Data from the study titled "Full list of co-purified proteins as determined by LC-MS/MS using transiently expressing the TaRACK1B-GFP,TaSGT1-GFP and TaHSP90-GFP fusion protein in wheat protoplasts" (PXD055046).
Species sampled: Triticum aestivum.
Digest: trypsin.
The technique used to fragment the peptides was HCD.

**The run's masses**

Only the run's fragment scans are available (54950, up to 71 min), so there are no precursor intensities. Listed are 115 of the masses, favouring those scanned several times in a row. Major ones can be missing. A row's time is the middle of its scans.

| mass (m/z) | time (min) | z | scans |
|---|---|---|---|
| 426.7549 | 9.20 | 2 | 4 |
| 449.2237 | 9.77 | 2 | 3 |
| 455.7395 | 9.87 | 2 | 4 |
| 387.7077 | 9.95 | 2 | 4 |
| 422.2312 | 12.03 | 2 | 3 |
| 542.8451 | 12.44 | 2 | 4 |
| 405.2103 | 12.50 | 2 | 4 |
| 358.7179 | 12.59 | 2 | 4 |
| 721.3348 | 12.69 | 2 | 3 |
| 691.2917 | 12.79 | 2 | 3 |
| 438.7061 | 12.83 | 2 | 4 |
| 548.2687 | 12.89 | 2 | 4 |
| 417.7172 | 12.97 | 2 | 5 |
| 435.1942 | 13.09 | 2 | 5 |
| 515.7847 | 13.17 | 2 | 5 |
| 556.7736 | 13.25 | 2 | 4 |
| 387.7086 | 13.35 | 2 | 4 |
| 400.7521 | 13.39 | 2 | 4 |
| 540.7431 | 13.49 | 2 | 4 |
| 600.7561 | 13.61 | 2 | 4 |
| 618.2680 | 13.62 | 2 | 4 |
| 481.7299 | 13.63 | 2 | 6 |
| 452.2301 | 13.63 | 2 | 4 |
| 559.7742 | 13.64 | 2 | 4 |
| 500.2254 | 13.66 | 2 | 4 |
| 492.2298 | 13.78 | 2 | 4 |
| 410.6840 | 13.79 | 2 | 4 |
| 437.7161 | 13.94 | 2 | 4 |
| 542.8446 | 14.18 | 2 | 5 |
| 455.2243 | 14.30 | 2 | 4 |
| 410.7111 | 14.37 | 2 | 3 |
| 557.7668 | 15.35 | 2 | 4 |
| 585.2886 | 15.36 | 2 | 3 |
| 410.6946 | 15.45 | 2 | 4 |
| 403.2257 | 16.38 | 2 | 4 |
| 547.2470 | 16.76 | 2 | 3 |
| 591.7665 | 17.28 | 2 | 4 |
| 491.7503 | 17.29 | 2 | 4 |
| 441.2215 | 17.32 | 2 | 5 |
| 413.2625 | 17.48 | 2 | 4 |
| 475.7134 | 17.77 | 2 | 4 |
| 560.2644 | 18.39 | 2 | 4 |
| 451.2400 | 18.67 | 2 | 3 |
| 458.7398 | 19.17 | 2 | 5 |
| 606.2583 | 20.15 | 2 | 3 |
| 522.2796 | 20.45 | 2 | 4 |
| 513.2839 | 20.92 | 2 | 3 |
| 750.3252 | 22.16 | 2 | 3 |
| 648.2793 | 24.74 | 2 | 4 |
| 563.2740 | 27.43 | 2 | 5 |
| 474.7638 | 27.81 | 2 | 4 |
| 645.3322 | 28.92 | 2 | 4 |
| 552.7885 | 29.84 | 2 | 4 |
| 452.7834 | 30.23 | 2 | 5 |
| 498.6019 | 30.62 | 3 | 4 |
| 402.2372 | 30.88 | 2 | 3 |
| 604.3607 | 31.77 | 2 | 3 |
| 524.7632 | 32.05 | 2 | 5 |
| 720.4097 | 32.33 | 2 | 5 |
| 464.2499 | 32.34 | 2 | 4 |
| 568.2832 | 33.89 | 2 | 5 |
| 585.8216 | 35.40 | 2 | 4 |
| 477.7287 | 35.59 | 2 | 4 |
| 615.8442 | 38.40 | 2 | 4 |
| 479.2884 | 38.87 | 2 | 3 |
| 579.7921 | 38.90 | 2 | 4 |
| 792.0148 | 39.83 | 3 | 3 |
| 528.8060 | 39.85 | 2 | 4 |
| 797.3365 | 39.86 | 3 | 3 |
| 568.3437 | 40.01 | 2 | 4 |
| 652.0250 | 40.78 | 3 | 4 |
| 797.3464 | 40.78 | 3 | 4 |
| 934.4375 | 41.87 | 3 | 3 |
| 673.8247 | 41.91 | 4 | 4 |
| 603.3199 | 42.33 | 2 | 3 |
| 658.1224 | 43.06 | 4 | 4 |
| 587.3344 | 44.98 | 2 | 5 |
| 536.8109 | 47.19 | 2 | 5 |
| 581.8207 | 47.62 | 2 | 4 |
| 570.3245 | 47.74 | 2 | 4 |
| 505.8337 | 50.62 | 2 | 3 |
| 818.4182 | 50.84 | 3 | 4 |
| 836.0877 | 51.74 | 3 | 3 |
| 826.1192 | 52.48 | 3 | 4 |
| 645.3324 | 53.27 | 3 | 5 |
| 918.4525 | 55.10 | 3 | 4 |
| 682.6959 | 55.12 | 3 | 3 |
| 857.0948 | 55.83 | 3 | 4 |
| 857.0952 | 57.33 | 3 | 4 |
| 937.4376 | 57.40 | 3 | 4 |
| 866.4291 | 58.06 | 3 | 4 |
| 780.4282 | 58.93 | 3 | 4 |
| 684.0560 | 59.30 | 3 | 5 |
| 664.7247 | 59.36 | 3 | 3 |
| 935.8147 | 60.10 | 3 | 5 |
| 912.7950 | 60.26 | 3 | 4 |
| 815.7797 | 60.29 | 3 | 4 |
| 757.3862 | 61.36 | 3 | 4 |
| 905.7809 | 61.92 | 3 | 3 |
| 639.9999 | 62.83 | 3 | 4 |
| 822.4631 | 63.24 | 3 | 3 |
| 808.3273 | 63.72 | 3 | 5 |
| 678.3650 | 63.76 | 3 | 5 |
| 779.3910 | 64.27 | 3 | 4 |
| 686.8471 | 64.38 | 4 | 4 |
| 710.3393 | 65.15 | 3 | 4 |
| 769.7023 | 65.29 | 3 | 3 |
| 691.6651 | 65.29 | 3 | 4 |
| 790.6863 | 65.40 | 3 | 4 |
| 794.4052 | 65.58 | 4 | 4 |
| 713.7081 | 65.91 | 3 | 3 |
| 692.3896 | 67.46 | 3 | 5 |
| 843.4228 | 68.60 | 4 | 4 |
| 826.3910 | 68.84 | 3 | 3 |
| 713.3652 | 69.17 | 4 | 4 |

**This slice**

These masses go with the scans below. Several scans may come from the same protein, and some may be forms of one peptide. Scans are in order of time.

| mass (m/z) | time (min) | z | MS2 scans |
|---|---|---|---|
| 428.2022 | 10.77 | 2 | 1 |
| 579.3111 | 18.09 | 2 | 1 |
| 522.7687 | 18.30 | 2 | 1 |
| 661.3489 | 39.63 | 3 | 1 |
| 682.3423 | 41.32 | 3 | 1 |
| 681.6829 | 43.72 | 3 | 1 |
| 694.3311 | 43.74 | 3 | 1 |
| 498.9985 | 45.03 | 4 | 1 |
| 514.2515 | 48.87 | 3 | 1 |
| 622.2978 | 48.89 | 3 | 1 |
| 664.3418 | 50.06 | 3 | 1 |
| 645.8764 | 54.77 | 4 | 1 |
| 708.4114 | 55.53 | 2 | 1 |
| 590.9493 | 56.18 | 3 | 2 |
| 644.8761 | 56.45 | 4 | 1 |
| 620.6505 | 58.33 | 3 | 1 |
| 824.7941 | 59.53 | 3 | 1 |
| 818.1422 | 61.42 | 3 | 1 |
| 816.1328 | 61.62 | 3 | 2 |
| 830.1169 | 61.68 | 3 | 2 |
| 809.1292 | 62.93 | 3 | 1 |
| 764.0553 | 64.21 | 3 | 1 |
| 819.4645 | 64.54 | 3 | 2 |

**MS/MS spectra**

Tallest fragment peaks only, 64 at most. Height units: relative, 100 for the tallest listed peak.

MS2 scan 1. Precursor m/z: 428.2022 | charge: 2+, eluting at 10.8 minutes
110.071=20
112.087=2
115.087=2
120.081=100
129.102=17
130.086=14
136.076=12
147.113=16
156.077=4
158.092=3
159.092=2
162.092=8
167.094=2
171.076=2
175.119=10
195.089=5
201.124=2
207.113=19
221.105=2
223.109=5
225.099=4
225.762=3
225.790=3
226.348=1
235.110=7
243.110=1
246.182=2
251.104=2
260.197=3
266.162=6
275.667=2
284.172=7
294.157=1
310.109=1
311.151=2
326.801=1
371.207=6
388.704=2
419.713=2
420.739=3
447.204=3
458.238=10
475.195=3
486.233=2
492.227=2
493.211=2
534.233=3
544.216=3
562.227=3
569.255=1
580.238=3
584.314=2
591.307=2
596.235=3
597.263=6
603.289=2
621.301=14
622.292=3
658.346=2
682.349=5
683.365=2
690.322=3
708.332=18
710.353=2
Annotation:
147.11,y1 +K
284.17,y2 +H
371.21,y3 +S
458.24,y4 +S
621.30,y5 +Y
311.15,y5^2+
708.33,y6 +S
235.11,b2 +FS
129.10,y1-H2O
130.09,y1-NH3
266.16,y2-H2O
221.11,y4-NH3^2+
603.29,y5-H2O
690.32,y6-H2O
207.11,a2
223.11,internal SY-CO
225.10,internal SH
251.10,internal SY
475.20,internal YSSH
110.07,H immonium
120.08,F immonium
136.08,Y immonium
Peptide: FSYSSHK
Probability correct: 99%

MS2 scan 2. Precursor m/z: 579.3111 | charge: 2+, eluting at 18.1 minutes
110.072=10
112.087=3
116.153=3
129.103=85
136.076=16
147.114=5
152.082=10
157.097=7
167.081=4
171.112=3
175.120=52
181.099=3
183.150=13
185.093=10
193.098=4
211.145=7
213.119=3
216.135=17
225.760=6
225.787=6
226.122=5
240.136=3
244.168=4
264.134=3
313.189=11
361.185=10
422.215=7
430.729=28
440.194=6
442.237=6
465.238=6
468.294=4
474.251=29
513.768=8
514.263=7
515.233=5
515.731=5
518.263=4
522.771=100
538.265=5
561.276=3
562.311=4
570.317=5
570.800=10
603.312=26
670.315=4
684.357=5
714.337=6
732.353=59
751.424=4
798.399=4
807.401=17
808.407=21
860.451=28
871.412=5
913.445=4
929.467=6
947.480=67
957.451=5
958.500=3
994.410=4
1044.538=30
Annotation:
175.12,y1 +R
361.19,y3 +AD
603.31,y5 +EI
732.35,y6 +E
860.45,y7 +K
430.73,y7^2+
947.48,y8 +S
1044.54,y9 +P
522.77,y9^2+
211.15,b2 +IP
684.36,b6
422.22,y7-NH3^2+
929.47,y8-H2O
465.24,y8-H2O^2+
513.77,y9-H2O^2+
514.26,y9-NH3^2+
183.15,a2
570.80,prec-NH3^2+
157.10,internal PS-CO
167.08,internal PS-H2O
185.09,internal PS
216.14,internal SK
313.19,internal PSK
112.09,R-NH3 immonium
Peptide: IPSKEEIADR
Probability correct: 99%

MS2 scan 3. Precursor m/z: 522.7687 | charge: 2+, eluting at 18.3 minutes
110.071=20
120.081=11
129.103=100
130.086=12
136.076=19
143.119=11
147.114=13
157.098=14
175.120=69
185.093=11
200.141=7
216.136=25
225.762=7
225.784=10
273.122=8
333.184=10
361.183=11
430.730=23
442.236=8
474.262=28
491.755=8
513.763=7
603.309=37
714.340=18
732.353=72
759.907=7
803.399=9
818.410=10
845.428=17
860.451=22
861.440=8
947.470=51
Relative to scan 2, the neutral mass is about 113.08 Da lighter. Shared peaks include scan 2's y1, y3, y5, y6, y7, y7^2+ and y8.
Annotation:
175.12,y1 +R
361.18,y3 +AD
474.26,y4 +I
603.31,y5 +E
732.35,y6 +E
860.45,y7 +K
430.73,y7^2+
947.47,y8 +S
185.09,b2 +PS
442.24,b4 +KE
273.12,y2-NH3
714.34,y6-H2O
157.10,a2
513.76,prec-H2O^2+
216.14,internal SK
Peptide: PSKEEIADR
Probability correct: 99%

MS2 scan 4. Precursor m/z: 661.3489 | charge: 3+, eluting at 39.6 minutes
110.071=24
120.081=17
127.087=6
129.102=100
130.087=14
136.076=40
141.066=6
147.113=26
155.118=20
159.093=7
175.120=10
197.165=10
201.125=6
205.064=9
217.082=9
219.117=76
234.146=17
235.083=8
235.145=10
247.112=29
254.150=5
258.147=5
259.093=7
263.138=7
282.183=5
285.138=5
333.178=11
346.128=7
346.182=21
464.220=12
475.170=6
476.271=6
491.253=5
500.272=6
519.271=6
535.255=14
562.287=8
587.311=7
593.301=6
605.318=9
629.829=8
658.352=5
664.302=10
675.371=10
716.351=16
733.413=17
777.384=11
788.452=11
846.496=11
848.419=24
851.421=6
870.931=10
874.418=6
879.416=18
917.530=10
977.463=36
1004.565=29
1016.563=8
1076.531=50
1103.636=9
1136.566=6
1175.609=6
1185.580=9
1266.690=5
Annotation:
147.11,y1 +K
234.15,y2 +S
476.27,y4 +EI
605.32,y5 +E
733.41,y6 +K
846.50,y7 +I
917.53,y8 +A
1004.57,y9 +S
1103.64,y10 +V
1266.69,y11 +Y
870.93,y15^2+
587.31,b5
716.35,b6 +E
879.42,b7 +Y
1136.57,b10 +VSA
129.10,y1-H2O
130.09,y1-NH3
851.42,a7
258.15,internal VSA
346.13,internal SEE
475.17,internal SEEE
500.27,internal IKEE
136.08,Y immonium
Peptide: KISEEEYVSAIKEEISK
Probability correct: 99%
Probable second peptide in the scan: M(ox)VVEALEAMGEK (2+), giving b2 247.11, y3 333.18, b3 346.18, y4 464.22, y5 535.26, y6 664.30, y7 777.38, y8 848.42, y9 977.46, y10 1076.53, y11 1175.61

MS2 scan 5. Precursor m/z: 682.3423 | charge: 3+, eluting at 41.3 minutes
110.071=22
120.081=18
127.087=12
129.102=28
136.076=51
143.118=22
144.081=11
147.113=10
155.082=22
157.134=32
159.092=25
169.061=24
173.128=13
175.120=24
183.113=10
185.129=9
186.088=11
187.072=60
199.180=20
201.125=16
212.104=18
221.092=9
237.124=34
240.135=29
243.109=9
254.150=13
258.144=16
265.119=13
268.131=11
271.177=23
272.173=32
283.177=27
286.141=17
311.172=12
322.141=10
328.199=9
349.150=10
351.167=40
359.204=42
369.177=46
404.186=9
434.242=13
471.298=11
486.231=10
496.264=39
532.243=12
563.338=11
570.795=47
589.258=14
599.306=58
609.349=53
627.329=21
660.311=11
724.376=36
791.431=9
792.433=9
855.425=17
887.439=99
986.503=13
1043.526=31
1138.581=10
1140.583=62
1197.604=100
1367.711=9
Annotation:
175.12,y1 +R
272.17,y2 +P
359.20,y3 +S
496.26,y4 +H
609.35,y5 +I
724.38,y6 +D
887.44,y7 +Y
986.50,y8 +V
1043.53,y9 +G
1140.58,y10 +P
570.80,y10^2+
1197.60,y11 +G
599.31,y11^2+
1367.71,y13 +GI
187.07,b2 +EG
286.14,b3 +V
169.06,b2-H2O
268.13,b3-H2O
369.18,b4-H2O
532.24,b5-H2O
589.26,b6-H2O
258.14,a3
127.09,internal GP-CO
155.08,internal GP
173.13,internal VT-CO
183.11,internal VT-H2O
186.09,internal GAG
201.13,internal VT
212.10,internal GPG
221.09,internal YG
237.12,internal TY-CO
254.15,internal PGV
265.12,internal TY
311.17,internal GPGV
322.14,internal TYG
349.15,internal YGAG
110.07,H immonium
136.08,Y immonium
Peptide: EGVTYGAGIGPGVYDIHSPR
Probability correct: 99%

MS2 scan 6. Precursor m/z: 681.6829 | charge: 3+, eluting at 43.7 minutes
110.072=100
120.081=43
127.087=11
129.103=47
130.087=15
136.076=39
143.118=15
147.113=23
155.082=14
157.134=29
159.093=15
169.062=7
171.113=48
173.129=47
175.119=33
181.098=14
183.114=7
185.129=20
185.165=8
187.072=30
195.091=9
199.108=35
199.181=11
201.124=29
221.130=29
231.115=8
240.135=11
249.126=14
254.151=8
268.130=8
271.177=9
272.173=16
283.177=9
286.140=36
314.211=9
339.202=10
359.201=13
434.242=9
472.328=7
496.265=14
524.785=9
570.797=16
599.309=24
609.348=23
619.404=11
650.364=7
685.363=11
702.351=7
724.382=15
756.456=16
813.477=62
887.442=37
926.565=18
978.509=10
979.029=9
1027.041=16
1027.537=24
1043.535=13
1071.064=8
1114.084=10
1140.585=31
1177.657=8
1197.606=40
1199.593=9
Annotation:
175.12,y1 +R
272.17,y2 +P
359.20,y3 +S
496.27,y4 +H
609.35,y5 +I
724.38,y6 +D
887.44,y7 +Y
1043.54,y9 +GV
1140.59,y10 +P
570.80,y10^2+
1197.61,y11 +G
599.31,y11^2+
187.07,b2 +EG
286.14,b3 +V
169.06,b2-H2O
268.13,b3-H2O
254.15,internal PGV
110.07,H immonium
136.08,Y immonium
Peptide: EGVVYGAGIGPGVYDIHSPR
Probability correct: 99%

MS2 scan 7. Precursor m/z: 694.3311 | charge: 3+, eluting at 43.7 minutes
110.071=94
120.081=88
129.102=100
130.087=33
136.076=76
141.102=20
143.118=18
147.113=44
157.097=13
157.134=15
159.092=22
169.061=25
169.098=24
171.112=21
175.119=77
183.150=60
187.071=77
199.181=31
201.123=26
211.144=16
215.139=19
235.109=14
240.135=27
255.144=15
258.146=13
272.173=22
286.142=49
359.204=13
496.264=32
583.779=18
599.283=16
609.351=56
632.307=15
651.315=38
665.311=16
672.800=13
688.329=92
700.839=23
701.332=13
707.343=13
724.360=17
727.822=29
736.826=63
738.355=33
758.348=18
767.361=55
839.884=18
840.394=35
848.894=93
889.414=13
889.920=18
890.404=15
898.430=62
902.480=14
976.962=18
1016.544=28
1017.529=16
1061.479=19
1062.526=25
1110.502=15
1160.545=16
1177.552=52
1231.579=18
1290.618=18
Annotation:
175.12,y1 +R
272.17,y2 +P
359.20,y3 +S
496.26,y4 +H
609.35,y5 +I
767.36,y15^2+
848.89,y16^2+ +Y
898.43,y17^2+ +V
599.28,y17^3+
632.31,y18^3+ +V
651.32,y19^3+ +G
187.07,b2 +EG
286.14,b3 +V
255.14,y2-NH3
839.88,y16-H2O^2+
889.92,y17-NH3^2+
169.06,b2-H2O
258.15,a3
688.33,prec-H2O^3+
129.10,internal GV-CO
143.12,internal GI-CO
157.10,internal GV
171.11,internal GI
110.07,H immonium
136.08,Y immonium
Peptide: EGVVYGAGIGPGVYDIHSPR with a calcium ion in place of two protons (+37.947 Da); the site is not settled
Probability correct: 40%

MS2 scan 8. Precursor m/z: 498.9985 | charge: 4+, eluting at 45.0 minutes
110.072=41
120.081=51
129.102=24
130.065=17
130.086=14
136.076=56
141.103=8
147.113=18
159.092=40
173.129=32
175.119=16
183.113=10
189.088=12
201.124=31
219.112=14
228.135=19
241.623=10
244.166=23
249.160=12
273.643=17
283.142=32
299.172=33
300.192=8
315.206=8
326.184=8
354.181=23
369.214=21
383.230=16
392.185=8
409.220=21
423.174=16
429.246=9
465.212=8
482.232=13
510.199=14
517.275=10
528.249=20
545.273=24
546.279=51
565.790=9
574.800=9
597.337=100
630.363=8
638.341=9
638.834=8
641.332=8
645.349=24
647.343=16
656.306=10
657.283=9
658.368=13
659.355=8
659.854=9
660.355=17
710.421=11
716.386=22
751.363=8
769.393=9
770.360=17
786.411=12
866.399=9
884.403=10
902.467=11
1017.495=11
Annotation:
175.12,y1 +R
409.22,y3 +SF
546.28,y4 +H
273.64,y4^2+
645.35,y5 +V
716.39,y6 +A
902.47,y7 +W
1017.50,y8 +D
565.79,y9^2+ +L
482.23,b4
241.62,b4^2+
465.21,b4-NH3
392.19,internal YLD
110.07,H immonium
120.08,F immonium
136.08,Y immonium
159.09,W immonium
Peptide: KSEHAFYLDWAVHSFR
Probability correct: 99%

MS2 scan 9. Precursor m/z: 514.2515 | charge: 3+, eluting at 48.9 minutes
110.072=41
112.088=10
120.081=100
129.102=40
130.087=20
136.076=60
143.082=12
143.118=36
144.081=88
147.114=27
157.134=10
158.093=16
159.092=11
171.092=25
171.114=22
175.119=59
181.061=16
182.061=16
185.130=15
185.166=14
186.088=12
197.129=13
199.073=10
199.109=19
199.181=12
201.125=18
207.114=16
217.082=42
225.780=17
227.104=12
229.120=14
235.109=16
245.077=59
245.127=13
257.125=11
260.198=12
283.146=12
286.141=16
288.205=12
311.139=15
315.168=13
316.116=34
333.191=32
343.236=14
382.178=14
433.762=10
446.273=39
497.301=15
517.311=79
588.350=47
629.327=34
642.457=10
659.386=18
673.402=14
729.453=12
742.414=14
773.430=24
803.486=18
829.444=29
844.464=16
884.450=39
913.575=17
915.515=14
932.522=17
Annotation:
175.12,y1 +R
333.19,y3 +AS
446.27,y4 +L
517.31,y5 +A
588.35,y6 +A
659.39,y7 +A
773.43,y8 +N
844.46,y9 +A
915.52,y10 +A
245.08,b2 +DE
316.12,b3 +A
158.09,y1-NH3
245.13,y2-NH3
217.08,a2
143.08,internal AA
157.13,internal AL-CO
185.13,internal AL
186.09,internal AN
207.11,internal AY-CO
235.11,internal AY
257.13,internal AAN
283.15,internal YF-CO
311.14,internal YF
382.18,internal AYF
112.09,R-NH3 immonium
120.08,F immonium
136.08,Y immonium
Peptide: DEAYFAANAAALASR
Probability correct: 99%

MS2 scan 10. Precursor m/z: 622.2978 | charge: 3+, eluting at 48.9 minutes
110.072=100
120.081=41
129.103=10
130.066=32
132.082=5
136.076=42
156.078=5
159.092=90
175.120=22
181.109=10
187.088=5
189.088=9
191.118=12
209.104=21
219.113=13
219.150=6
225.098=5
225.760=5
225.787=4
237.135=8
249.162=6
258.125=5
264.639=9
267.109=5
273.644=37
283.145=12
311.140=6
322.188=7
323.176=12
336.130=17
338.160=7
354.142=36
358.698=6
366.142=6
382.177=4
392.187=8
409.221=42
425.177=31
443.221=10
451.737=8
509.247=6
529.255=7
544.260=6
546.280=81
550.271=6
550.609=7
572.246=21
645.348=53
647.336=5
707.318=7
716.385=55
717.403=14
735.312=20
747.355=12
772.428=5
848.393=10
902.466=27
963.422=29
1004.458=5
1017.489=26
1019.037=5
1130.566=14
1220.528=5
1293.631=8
Compared with scan 8, the neutral mass is about 128.09 Da lighter. The peaks in common include that scan's y1, y3, y4, y4^2+, y5, y6, y7 and y8. Moved by the same mass: scan 8's b4 to 354.14 (b3 here).
Annotation:
175.12,y1 +R
322.19,y2 +F
409.22,y3 +S
546.28,y4 +H
273.64,y4^2+
645.35,y5 +V
323.18,y5^2+
716.39,y6 +A
358.70,y6^2+
902.47,y7 +W
451.74,y7^2+
1017.49,y8 +D
509.25,y8^2+
1130.57,y9 +L
1293.63,y10 +Y
550.27,y13^3+ +HAF
354.14,b3 +SEH
425.18,b4 +A
572.25,b5 +F
735.31,b6 +Y
848.39,b7 +L
963.42,b8 +D
1220.53,b10 +WA
392.19,y3-NH3
529.26,y4-NH3
264.64,y4-H2O^2+
443.22,y7-NH3^2+
336.13,b3-H2O
189.09,a2
707.32,a6
181.11,internal HA-CO
191.12,internal AF-CO
209.10,internal HA
219.11,internal AF
225.10,internal HS
237.14,internal VH
258.13,internal WA
267.11,internal EH
283.15,internal FY-CO
311.14,internal FY
382.18,internal AFY
110.07,H immonium
120.08,F immonium
136.08,Y immonium
159.09,W immonium
550.61,y13^3+ iso1
Peptide: SEHAFYLDWAVHSFR
Probability correct: 99%

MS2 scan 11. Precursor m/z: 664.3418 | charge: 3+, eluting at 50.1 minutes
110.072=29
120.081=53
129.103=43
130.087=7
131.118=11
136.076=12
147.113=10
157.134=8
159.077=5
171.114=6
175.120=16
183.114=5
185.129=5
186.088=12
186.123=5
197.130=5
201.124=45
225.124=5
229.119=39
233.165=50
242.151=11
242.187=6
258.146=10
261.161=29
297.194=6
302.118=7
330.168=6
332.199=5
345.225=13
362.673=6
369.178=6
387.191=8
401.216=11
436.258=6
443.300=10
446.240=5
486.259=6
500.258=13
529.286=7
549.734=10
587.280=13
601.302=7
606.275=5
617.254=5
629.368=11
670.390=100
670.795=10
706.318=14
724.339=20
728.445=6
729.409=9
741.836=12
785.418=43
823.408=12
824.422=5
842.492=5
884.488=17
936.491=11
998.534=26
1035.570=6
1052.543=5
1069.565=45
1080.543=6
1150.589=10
Annotation:
175.12,y1 +R
401.22,y3 +PE
587.28,y5 +GE
724.34,y6 +H
362.67,y6^2+
823.41,y7 +V
936.49,y8 +L
1035.57,y9 +V
1150.59,y10 +D
242.15,b2 +IQ
225.12,b2-NH3
110.07,H immonium
Peptide: IQEELDIDVLVHGEPER
Probability correct: 50%
Close rivals: LQEELDIDVLVHGEPER [50%]
Leucine and isoleucine cannot be told apart here.

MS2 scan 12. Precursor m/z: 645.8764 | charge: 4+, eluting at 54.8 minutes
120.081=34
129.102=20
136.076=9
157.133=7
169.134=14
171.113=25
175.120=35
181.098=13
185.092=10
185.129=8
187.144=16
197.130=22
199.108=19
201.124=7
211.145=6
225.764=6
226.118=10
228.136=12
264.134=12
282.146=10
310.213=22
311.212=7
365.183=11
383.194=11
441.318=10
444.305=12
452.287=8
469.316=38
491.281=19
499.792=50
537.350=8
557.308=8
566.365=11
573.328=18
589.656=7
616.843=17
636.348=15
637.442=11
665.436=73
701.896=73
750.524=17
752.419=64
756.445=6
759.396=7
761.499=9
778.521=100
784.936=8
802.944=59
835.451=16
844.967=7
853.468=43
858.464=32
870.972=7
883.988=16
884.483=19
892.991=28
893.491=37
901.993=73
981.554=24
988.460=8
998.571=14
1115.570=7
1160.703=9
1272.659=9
Annotation:
175.12,y1 +R
444.31,y3 +LR
998.57,y8
499.79,y8^2+
573.33,y9^2+ +F
616.84,y10^2+ +S
701.90,y12^2+ +IG
752.42,y13^2+ +T
802.94,y14^2+ +T
853.47,y15^2+ +T
901.99,y16^2+ +P
469.32,b4
566.37,b5 +P
665.44,b6 +V
778.52,b7 +L
756.45,y6-NH3
981.55,y8-NH3
491.28,y8-NH3^2+
636.35,y11-H2O^2+
892.99,y16-H2O^2+
452.29,b4-NH3
761.50,b7-NH3
1160.70,b11-H2O
441.32,a4
637.44,a6
750.52,a7
169.13,internal PV-CO
171.11,internal IG
181.10,internal PT-H2O
197.13,internal PV
199.11,internal PT
201.12,internal TV
211.15,internal LP
226.12,internal PQ
228.14,internal LN
310.21,internal LPV
120.08,F immonium
893.49,y16-H2O^2+ iso1
Peptide: KLNLPVLPTTTIGSFPQTVELRR
Probability correct: 99%

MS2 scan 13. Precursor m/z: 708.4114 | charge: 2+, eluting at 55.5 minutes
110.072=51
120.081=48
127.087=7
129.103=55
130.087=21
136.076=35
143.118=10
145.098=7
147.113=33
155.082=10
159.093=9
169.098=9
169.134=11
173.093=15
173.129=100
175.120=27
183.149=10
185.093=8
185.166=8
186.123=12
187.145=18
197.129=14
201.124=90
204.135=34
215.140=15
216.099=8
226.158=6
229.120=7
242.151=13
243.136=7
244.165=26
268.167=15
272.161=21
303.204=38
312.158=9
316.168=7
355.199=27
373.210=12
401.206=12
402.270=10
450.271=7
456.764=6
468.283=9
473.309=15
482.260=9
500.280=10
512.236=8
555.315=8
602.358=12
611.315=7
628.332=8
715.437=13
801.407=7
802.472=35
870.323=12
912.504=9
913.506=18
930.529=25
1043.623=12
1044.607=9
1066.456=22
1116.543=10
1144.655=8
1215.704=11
Annotation:
147.11,y1 +K
204.14,y2 +G
303.20,y3 +V
402.27,y4 +V
473.31,y5 +A
602.36,y6 +E
715.44,y7 +L
802.47,y8 +S
930.53,y9 +Q
1043.62,y10 +L
1144.66,y11 +T
1215.70,y12 +A
201.12,b2 +SL
272.16,b3 +A
373.21,b4 +T
129.10,y1-H2O
130.09,y1-NH3
186.12,y2-H2O
913.51,y9-NH3
456.76,y9-H2O^2+
355.20,b4-H2O
468.28,b5-H2O
173.13,a2
244.17,a3
145.10,internal AT-CO
155.08,internal AT-H2O
173.09,internal AT
187.15,internal TL-CO
197.13,internal TL-H2O
215.14,internal TL
216.10,internal QS
242.15,internal LQ
243.14,internal LE
401.21,internal SLEA
Peptide: SLATLQSLEAVVGK
Probability correct: 99%

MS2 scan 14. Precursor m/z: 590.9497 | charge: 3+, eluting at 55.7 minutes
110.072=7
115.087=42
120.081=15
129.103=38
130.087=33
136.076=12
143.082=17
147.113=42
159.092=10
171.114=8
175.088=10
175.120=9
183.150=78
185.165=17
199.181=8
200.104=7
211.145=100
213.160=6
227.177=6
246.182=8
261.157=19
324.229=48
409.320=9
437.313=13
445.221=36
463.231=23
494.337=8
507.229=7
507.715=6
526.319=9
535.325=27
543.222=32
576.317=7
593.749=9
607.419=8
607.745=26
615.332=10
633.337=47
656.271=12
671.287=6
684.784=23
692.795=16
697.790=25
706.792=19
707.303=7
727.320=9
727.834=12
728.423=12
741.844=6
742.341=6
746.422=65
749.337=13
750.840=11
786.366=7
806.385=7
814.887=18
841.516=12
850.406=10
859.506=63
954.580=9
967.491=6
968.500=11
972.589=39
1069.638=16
Annotation:
147.11,y1 +K
246.18,y2 +V
814.89,y14^2+
850.41,y15^2+ +A
143.08,b2 +AA
200.10,b3 +G
129.10,y1-H2O
130.09,y1-NH3
742.34,y12-NH3^2+
115.09,a2
120.08,F immonium
159.09,W immonium
Peptide: AAGASWIQFDEPTLVK, carrying a calcium ion in place of two protons (+37.947 Da) at an undetermined site
Probability correct: 40%

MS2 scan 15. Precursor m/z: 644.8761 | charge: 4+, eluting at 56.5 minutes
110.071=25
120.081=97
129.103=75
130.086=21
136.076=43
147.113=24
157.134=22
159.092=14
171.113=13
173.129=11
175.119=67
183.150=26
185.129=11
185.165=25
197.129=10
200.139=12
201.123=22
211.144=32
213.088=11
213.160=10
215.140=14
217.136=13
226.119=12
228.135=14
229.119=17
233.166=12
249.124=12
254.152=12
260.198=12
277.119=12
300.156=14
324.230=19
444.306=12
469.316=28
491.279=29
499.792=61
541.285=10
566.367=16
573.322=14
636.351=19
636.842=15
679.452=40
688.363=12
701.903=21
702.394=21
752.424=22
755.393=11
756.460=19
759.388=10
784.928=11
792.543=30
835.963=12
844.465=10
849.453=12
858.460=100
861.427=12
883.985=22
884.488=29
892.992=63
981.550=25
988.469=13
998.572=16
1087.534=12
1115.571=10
Annotation:
175.12,y1 +R
444.31,y3 +LR
998.57,y8
499.79,y8^2+
573.32,y9^2+ +F
701.90,y12^2+ +IGS
752.42,y13^2+ +T
844.47,y15^2+ +T(-h2o)T
892.99,y16^2+ +P
469.32,b4
566.37,b5 +P
679.45,b6 +I
792.54,b7 +L
884.49,y7-NH3
981.55,y8-NH3
491.28,y8-NH3^2+
636.35,y11-H2O^2+
636.84,y11-NH3^2+
883.99,y16-H2O^2+
171.11,internal IG
173.13,internal TV-CO
183.15,internal LP-CO
197.13,internal TI-H2O
200.14,internal LN-CO
201.12,internal TV
211.14,internal LP
215.14,internal TI
226.12,internal PQ
228.14,internal LN
229.12,internal VE
324.23,internal LPI
120.08,F immonium
Peptide: KLNLPILPT(-h2o)TTIGSFPQTVELRR
Probability correct: 40%
Close rivals: KLNLPILPTT(-h2o)TIGSFPQTVELRR [40%]; KLNLPILPTTTIGS(-h2o)FPQTVELRR [10%]
Too few site-determining ions to place the modification firmly.

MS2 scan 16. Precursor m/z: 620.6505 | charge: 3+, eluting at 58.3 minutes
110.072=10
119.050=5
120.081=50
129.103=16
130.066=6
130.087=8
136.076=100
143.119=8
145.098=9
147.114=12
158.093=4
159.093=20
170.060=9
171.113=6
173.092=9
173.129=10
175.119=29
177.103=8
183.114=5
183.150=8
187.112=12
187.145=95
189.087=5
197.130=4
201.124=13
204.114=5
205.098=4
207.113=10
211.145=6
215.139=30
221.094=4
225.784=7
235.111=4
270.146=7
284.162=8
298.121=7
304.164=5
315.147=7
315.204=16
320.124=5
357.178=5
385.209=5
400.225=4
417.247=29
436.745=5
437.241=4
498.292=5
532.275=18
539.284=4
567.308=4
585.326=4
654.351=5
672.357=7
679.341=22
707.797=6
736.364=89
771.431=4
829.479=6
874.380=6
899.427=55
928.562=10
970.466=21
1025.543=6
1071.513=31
Annotation:
175.12,y1 +R
304.16,y2 +E
417.25,y3 +L
532.28,y4 +D
679.34,y5 +F
736.36,y6 +G
899.43,y7 +Y
970.47,y8 +A
1071.51,y9 +T
215.14,b2 +TL
158.09,y1-NH3
197.13,b2-H2O
385.21,b4-H2O
498.29,b5-H2O
585.33,b6-H2O
672.36,b7-H2O
771.43,b8-H2O
187.15,a2
145.10,internal TA-CO
173.09,internal TA
173.13,internal SL-CO
177.10,internal GF-CO
183.11,internal SL-H2O
189.09,internal TS
201.12,internal SL
205.10,internal GF
221.09,internal YG
320.12,internal GFD
120.08,F immonium
136.08,Y immonium
Peptide: TLTSLSSVTAYGFDLER
Probability correct: 99%

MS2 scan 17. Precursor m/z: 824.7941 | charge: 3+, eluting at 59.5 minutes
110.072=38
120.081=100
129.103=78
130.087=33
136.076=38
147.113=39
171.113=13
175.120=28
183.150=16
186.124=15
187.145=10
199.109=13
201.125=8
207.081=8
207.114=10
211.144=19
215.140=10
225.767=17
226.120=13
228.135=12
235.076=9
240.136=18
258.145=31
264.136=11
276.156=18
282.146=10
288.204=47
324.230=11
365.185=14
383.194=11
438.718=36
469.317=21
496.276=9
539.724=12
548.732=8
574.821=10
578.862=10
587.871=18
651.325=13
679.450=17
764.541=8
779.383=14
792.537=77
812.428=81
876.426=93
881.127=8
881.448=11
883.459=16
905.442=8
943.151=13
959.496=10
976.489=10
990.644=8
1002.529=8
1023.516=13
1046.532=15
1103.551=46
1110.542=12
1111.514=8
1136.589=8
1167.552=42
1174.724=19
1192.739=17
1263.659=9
Annotation:
175.12,y1 +R
288.20,y2 +L
651.33,y5 +TM(ox)D
779.38,y6 +Q
876.43,y7 +P
438.72,y7^2+
1023.52,y8 +F
1110.54,y9 +S
1167.55,y10 +G
1002.53,y18^2+
469.32,b4
679.45,b6 +PI
792.54,b7 +L
990.64,b9 +PT
1192.74,b11 +TT
812.43,y7-CH4SO
959.50,y8-CH4SO
1046.53,y9-CH4SO
1103.55,y10-CH4SO
1174.72,b11-H2O
587.87,b11-H2O^2+
764.54,a7
171.11,internal IG
183.15,internal LP-CO
187.15,internal TI-CO
199.11,internal PT
211.14,internal LP
215.14,internal TI
226.12,internal PQ
228.14,internal LN
240.14,internal IGS-H2O
258.15,internal IGS
324.23,internal LPI
120.08,F immonium
Peptide: KLNLPILPTTTIGSFPQTM(ox)DLR
Probability correct: 90%

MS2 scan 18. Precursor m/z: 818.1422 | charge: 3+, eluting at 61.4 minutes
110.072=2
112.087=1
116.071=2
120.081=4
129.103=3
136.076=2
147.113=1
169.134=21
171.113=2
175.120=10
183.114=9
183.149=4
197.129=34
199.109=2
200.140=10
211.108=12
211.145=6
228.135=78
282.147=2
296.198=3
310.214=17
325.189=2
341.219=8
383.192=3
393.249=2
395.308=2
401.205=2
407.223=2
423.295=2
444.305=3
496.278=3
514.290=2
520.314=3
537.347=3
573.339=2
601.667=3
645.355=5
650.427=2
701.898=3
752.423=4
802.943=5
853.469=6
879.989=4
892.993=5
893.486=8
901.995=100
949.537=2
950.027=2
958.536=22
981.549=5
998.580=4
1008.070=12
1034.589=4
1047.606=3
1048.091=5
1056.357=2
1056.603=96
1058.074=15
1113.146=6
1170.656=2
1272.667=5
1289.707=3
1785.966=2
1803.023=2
Against scan 12, the neutral mass is about 128.07 Da lighter. The peaks in common include scan 12's y1, y3, y8, y12^2+, y13^2+, y14^2+, y15^2+ and y16^2+.
Annotation:
175.12,y1 +R
444.31,y3 +LR
998.58,y8
1289.71,y11 +GSF
645.36,y11^2+
701.90,y12^2+ +I
752.42,y13^2+ +T
802.94,y14^2+ +T
853.47,y15^2+ +T
902.00,y16^2+ +P
958.54,y17^2+ +L
1008.07,y18^2+ +V
1056.60,y19^2+ +P
1113.15,y20^2+ +L
228.14,b2 +LN
341.22,b3 +L
537.35,b5 +PV
650.43,b6 +L
981.55,y8-NH3
1272.67,y11-NH3
1785.97,y16-NH3
892.99,y16-H2O^2+
893.49,y16-NH3^2+
949.54,y17-H2O^2+
950.03,y17-NH3^2+
1047.61,y19-H2O^2+
1048.09,y19-NH3^2+
211.11,b2-NH3
520.31,b5-NH3
200.14,a2
169.13,internal PV-CO
171.11,internal IG
183.15,internal LP-CO
197.13,internal PV
199.11,internal PT
211.15,internal LP
310.21,internal LPV
325.19,internal NLP
401.21,internal PTTT
423.30,internal LPVL
514.29,internal PTTTI
112.09,R-NH3 immonium
120.08,F immonium
Peptide: LNLPVLPTTTIGSFPQTVELRR
Probability correct: 90%

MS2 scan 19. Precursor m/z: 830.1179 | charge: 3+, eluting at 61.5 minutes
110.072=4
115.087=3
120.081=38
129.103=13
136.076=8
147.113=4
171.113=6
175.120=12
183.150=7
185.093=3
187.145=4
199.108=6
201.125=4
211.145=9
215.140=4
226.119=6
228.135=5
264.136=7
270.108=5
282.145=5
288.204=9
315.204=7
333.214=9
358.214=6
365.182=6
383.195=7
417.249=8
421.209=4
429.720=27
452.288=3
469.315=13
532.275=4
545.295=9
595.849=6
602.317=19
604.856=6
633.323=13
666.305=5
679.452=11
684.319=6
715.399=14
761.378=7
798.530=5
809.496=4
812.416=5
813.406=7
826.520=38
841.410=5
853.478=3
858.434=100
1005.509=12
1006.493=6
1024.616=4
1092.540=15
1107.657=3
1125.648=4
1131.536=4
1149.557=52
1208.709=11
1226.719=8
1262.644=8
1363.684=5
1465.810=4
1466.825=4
Annotation:
175.12,y1 +R
288.20,y2 +L
469.32,b4
679.45,b6 +PI
1208.71,b11
1149.56,y10-H2O
1262.64,y11-H2O
1363.68,y12-H2O
452.29,b4-NH3
120.08,F immonium
Peptide: KLNLPILP(ox)TTTIGSFPQTM(ox)DLR
Probability correct: 30%
Close rivals: KLNLPILPTTTIGSFP(ox)QTM(ox)DLR [5%]
Too few site-determining ions to place the modification firmly.

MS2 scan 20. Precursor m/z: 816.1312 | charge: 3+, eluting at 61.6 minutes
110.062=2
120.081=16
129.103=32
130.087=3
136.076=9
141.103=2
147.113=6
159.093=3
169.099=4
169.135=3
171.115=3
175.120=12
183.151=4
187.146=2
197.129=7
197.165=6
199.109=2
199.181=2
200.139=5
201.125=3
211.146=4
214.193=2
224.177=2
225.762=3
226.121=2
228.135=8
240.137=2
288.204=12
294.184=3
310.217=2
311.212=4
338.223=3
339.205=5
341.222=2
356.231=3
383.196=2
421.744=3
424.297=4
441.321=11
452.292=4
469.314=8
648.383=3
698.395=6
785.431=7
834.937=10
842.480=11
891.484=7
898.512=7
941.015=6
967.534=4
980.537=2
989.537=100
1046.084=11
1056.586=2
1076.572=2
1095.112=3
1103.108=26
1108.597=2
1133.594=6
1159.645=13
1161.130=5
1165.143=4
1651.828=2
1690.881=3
Annotation: no ion series assigned
Peptide: unidentified

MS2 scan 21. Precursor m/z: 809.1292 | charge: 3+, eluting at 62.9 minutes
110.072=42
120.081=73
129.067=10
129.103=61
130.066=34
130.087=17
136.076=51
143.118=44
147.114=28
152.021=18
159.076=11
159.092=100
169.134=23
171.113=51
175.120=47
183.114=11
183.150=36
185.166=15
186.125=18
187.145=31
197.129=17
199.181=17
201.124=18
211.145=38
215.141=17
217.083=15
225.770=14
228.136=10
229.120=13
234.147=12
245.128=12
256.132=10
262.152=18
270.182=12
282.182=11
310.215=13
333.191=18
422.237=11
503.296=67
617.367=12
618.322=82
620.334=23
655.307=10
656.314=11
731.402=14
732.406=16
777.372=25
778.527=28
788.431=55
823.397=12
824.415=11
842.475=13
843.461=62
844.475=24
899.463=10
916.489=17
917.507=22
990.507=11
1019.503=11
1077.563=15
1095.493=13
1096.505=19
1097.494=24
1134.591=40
Against scan 12, this peptide measures about 155.11 Da lighter. Recurring here: that scan's b7 and y1. Moved by the same mass, divided by the ion's charge: scan 12's y8 to 843.46 (y7 here), y8^2+ to 422.24 (y7^2+ here).
Annotation:
175.12,y1 +R
617.37,y5
843.46,y7 +PQ(deam)
422.24,y7^2+
1077.56,y9 +SF
1134.59,y10 +G
778.53,b7
120.08,F immonium
Peptide: KLNLPVLPTTTIGSFPQ(deam)TVELR
Probability correct: 90%

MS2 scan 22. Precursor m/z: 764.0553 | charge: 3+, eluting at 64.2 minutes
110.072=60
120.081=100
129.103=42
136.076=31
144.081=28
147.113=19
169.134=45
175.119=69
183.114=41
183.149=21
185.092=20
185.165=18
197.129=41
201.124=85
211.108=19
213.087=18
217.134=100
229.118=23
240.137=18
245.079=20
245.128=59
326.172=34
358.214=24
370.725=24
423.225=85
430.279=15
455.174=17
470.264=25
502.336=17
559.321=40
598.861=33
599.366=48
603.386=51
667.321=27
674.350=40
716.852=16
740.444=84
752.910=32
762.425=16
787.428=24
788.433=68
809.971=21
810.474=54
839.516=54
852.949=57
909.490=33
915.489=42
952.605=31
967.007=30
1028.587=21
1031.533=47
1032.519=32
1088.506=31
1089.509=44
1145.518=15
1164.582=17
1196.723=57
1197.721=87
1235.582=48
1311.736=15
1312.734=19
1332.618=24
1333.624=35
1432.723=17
Annotation: no ion series assigned
Peptide: not identified

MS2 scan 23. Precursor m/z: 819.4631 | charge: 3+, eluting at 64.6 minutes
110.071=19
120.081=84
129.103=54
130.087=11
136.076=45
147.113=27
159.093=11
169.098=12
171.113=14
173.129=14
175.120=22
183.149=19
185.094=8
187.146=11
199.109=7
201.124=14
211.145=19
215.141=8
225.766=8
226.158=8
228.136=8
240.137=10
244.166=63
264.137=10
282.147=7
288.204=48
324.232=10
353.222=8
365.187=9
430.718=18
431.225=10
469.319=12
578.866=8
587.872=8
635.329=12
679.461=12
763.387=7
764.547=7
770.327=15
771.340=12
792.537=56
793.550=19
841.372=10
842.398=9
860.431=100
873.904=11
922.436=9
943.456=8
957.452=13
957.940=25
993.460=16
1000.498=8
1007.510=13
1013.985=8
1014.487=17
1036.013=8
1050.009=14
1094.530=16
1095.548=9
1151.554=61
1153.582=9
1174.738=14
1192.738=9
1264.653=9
Relative to scan 17, the neutral mass is about 15.99 Da lighter. The peaks in common include that scan's b4, b6, b7, b11, y1 and y2. Moved by the same mass, divided by the ion's charge: scan 17's y5 to 635.33, y6 to 763.39, y7 to 860.43, y7^2+ to 430.72, y8 to 1007.51.
Annotation:
175.12,y1 +R
288.20,y2 +L
635.33,y5 +TMD
763.39,y6 +Q
860.43,y7 +P
430.72,y7^2+
1007.51,y8 +F
1094.53,y9 +S
1151.55,y10 +G
1264.65,y11 +I
469.32,b4
679.46,b6 +PI
792.54,b7 +L
1192.74,b11
226.16,b4-H2O^2+
1174.74,b11-H2O
587.87,b11-H2O^2+
764.55,a7
171.11,internal IG
183.15,internal LP-CO
187.15,internal TI-CO
199.11,internal PT
211.15,internal LP
215.14,internal TI
228.14,internal LN
324.23,internal LPI
120.08,F immonium
Peptide: KLNLPILPTTTIGSFPQTMDLR
Probability correct: 90%

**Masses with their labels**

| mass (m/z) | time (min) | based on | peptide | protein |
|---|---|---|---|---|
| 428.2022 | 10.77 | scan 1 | FSYSSHK | 5-methyltetrahydropteroyltriglutamate--homocysteine S-methyltransferase (A0A9R1H0S2) |
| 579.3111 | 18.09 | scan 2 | IPSKEEIADR | 5-methyltetrahydropteroyltriglutamate--homocysteine S-methyltransferase (A0A9R1H0S2) |
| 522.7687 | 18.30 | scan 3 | PSKEEIADR | 5-methyltetrahydropteroyltriglutamate--homocysteine S-methyltransferase (A0A9R1H0S2) |
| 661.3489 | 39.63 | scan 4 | KISEEEYVSAIKEEISK | a variant or close relative of 5-methyltetrahydropteroyltriglutamate--homocysteine S-methyltransferase (A0A9R1H0S2) |
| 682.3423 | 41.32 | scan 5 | EGVTYGAGIGPGVYDIHSPR | a variant or close relative of 5-methyltetrahydropteroyltriglutamate--homocysteine S-methyltransferase (A0A9R1H0S2) |
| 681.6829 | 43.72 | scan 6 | EGVVYGAGIGPGVYDIHSPR | 5-methyltetrahydropteroyltriglutamate--homocysteine S-methyltransferase (A0A9R1H0S2) |
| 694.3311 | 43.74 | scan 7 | EGVVYGAGIGPGVYDIHSPR + a calcium ion in place of two protons (+37.947 Da) (site open) (only a guess) | 5-methyltetrahydropteroyltriglutamate--homocysteine S-methyltransferase (A0A9R1H0S2), if the peptide is right |
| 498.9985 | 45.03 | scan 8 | KSEHAFYLDWAVHSFR | 5-methyltetrahydropteroyltriglutamate--homocysteine S-methyltransferase (A0A9R1H0S2) |
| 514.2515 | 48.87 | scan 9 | DEAYFAANAAALASR | 5-methyltetrahydropteroyltriglutamate--homocysteine S-methyltransferase (A0A9R1H0S2) |
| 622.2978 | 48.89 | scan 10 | SEHAFYLDWAVHSFR | 5-methyltetrahydropteroyltriglutamate--homocysteine S-methyltransferase (A0A9R1H0S2) |
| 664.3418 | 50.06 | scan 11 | IQEELDIDVLVHGEPER (I or L uncertain) | 5-methyltetrahydropteroyltriglutamate--homocysteine S-methyltransferase (A0A9R1H0S2) |
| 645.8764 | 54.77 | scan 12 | KLNLPVLPTTTIGSFPQTVELRR | 5-methyltetrahydropteroyltriglutamate--homocysteine S-methyltransferase (A0A9R1H0S2) |
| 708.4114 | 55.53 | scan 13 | SLATLQSLEAVVGK | 5-methyltetrahydropteroyltriglutamate--homocysteine S-methyltransferase (A0A9R1H0S2) |
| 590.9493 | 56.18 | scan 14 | AAGASWIQFDEPTLVK with a calcium ion in place of two protons (+37.947 Da) (unlocalised) (only a guess) | 5-methyltetrahydropteroyltriglutamate--homocysteine S-methyltransferase (A0A9R1H0S2), if the peptide is right |
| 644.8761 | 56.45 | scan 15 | KLNLPILPT(-h2o)TTIGSFPQTVELRR (site uncertain) | a variant or close relative of 5-methyltetrahydropteroyltriglutamate--homocysteine S-methyltransferase (A0A9R1H0S2) |
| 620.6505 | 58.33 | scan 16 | TLTSLSSVTAYGFDLER | 5-methyltetrahydropteroyltriglutamate--homocysteine S-methyltransferase (A0A9R1H0S2) |
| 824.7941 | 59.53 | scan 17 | KLNLPILPTTTIGSFPQTM(ox)DLR | a variant or close relative of 5-methyltetrahydropteroyltriglutamate--homocysteine S-methyltransferase (A0A9R1H0S2) |
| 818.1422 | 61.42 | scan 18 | LNLPVLPTTTIGSFPQTVELRR | 5-methyltetrahydropteroyltriglutamate--homocysteine S-methyltransferase (A0A9R1H0S2) |
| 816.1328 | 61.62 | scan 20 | not assigned | - |
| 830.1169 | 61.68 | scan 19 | KLNLPILP(ox)TTTIGSFPQTM(ox)DLR (only a guess) | a variant or close relative of 5-methyltetrahydropteroyltriglutamate--homocysteine S-methyltransferase (A0A9R1H0S2), if the peptide is right |
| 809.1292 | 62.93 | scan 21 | KLNLPVLPTTTIGSFPQ(deam)TVELR | 5-methyltetrahydropteroyltriglutamate--homocysteine S-methyltransferase (A0A9R1H0S2) |
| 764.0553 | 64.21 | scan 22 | not assigned | - |
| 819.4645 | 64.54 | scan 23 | KLNLPILPTTTIGSFPQTMDLR | a variant or close relative of 5-methyltetrahydropteroyltriglutamate--homocysteine S-methyltransferase (A0A9R1H0S2) |

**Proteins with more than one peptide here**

- Scans 1, 2, 3, 4, 5, 6, 8, 9, 10, 11, 12, 13, 15, 16, 17, 18, 21 and 23: 17 peptides of 5-methyltetrahydropteroyltriglutamate--homocysteine S-methyltransferase (CFC21_063991, A0A9R1H0S2) or of its close relatives. Scans 7, 14 and 19 may belong here too.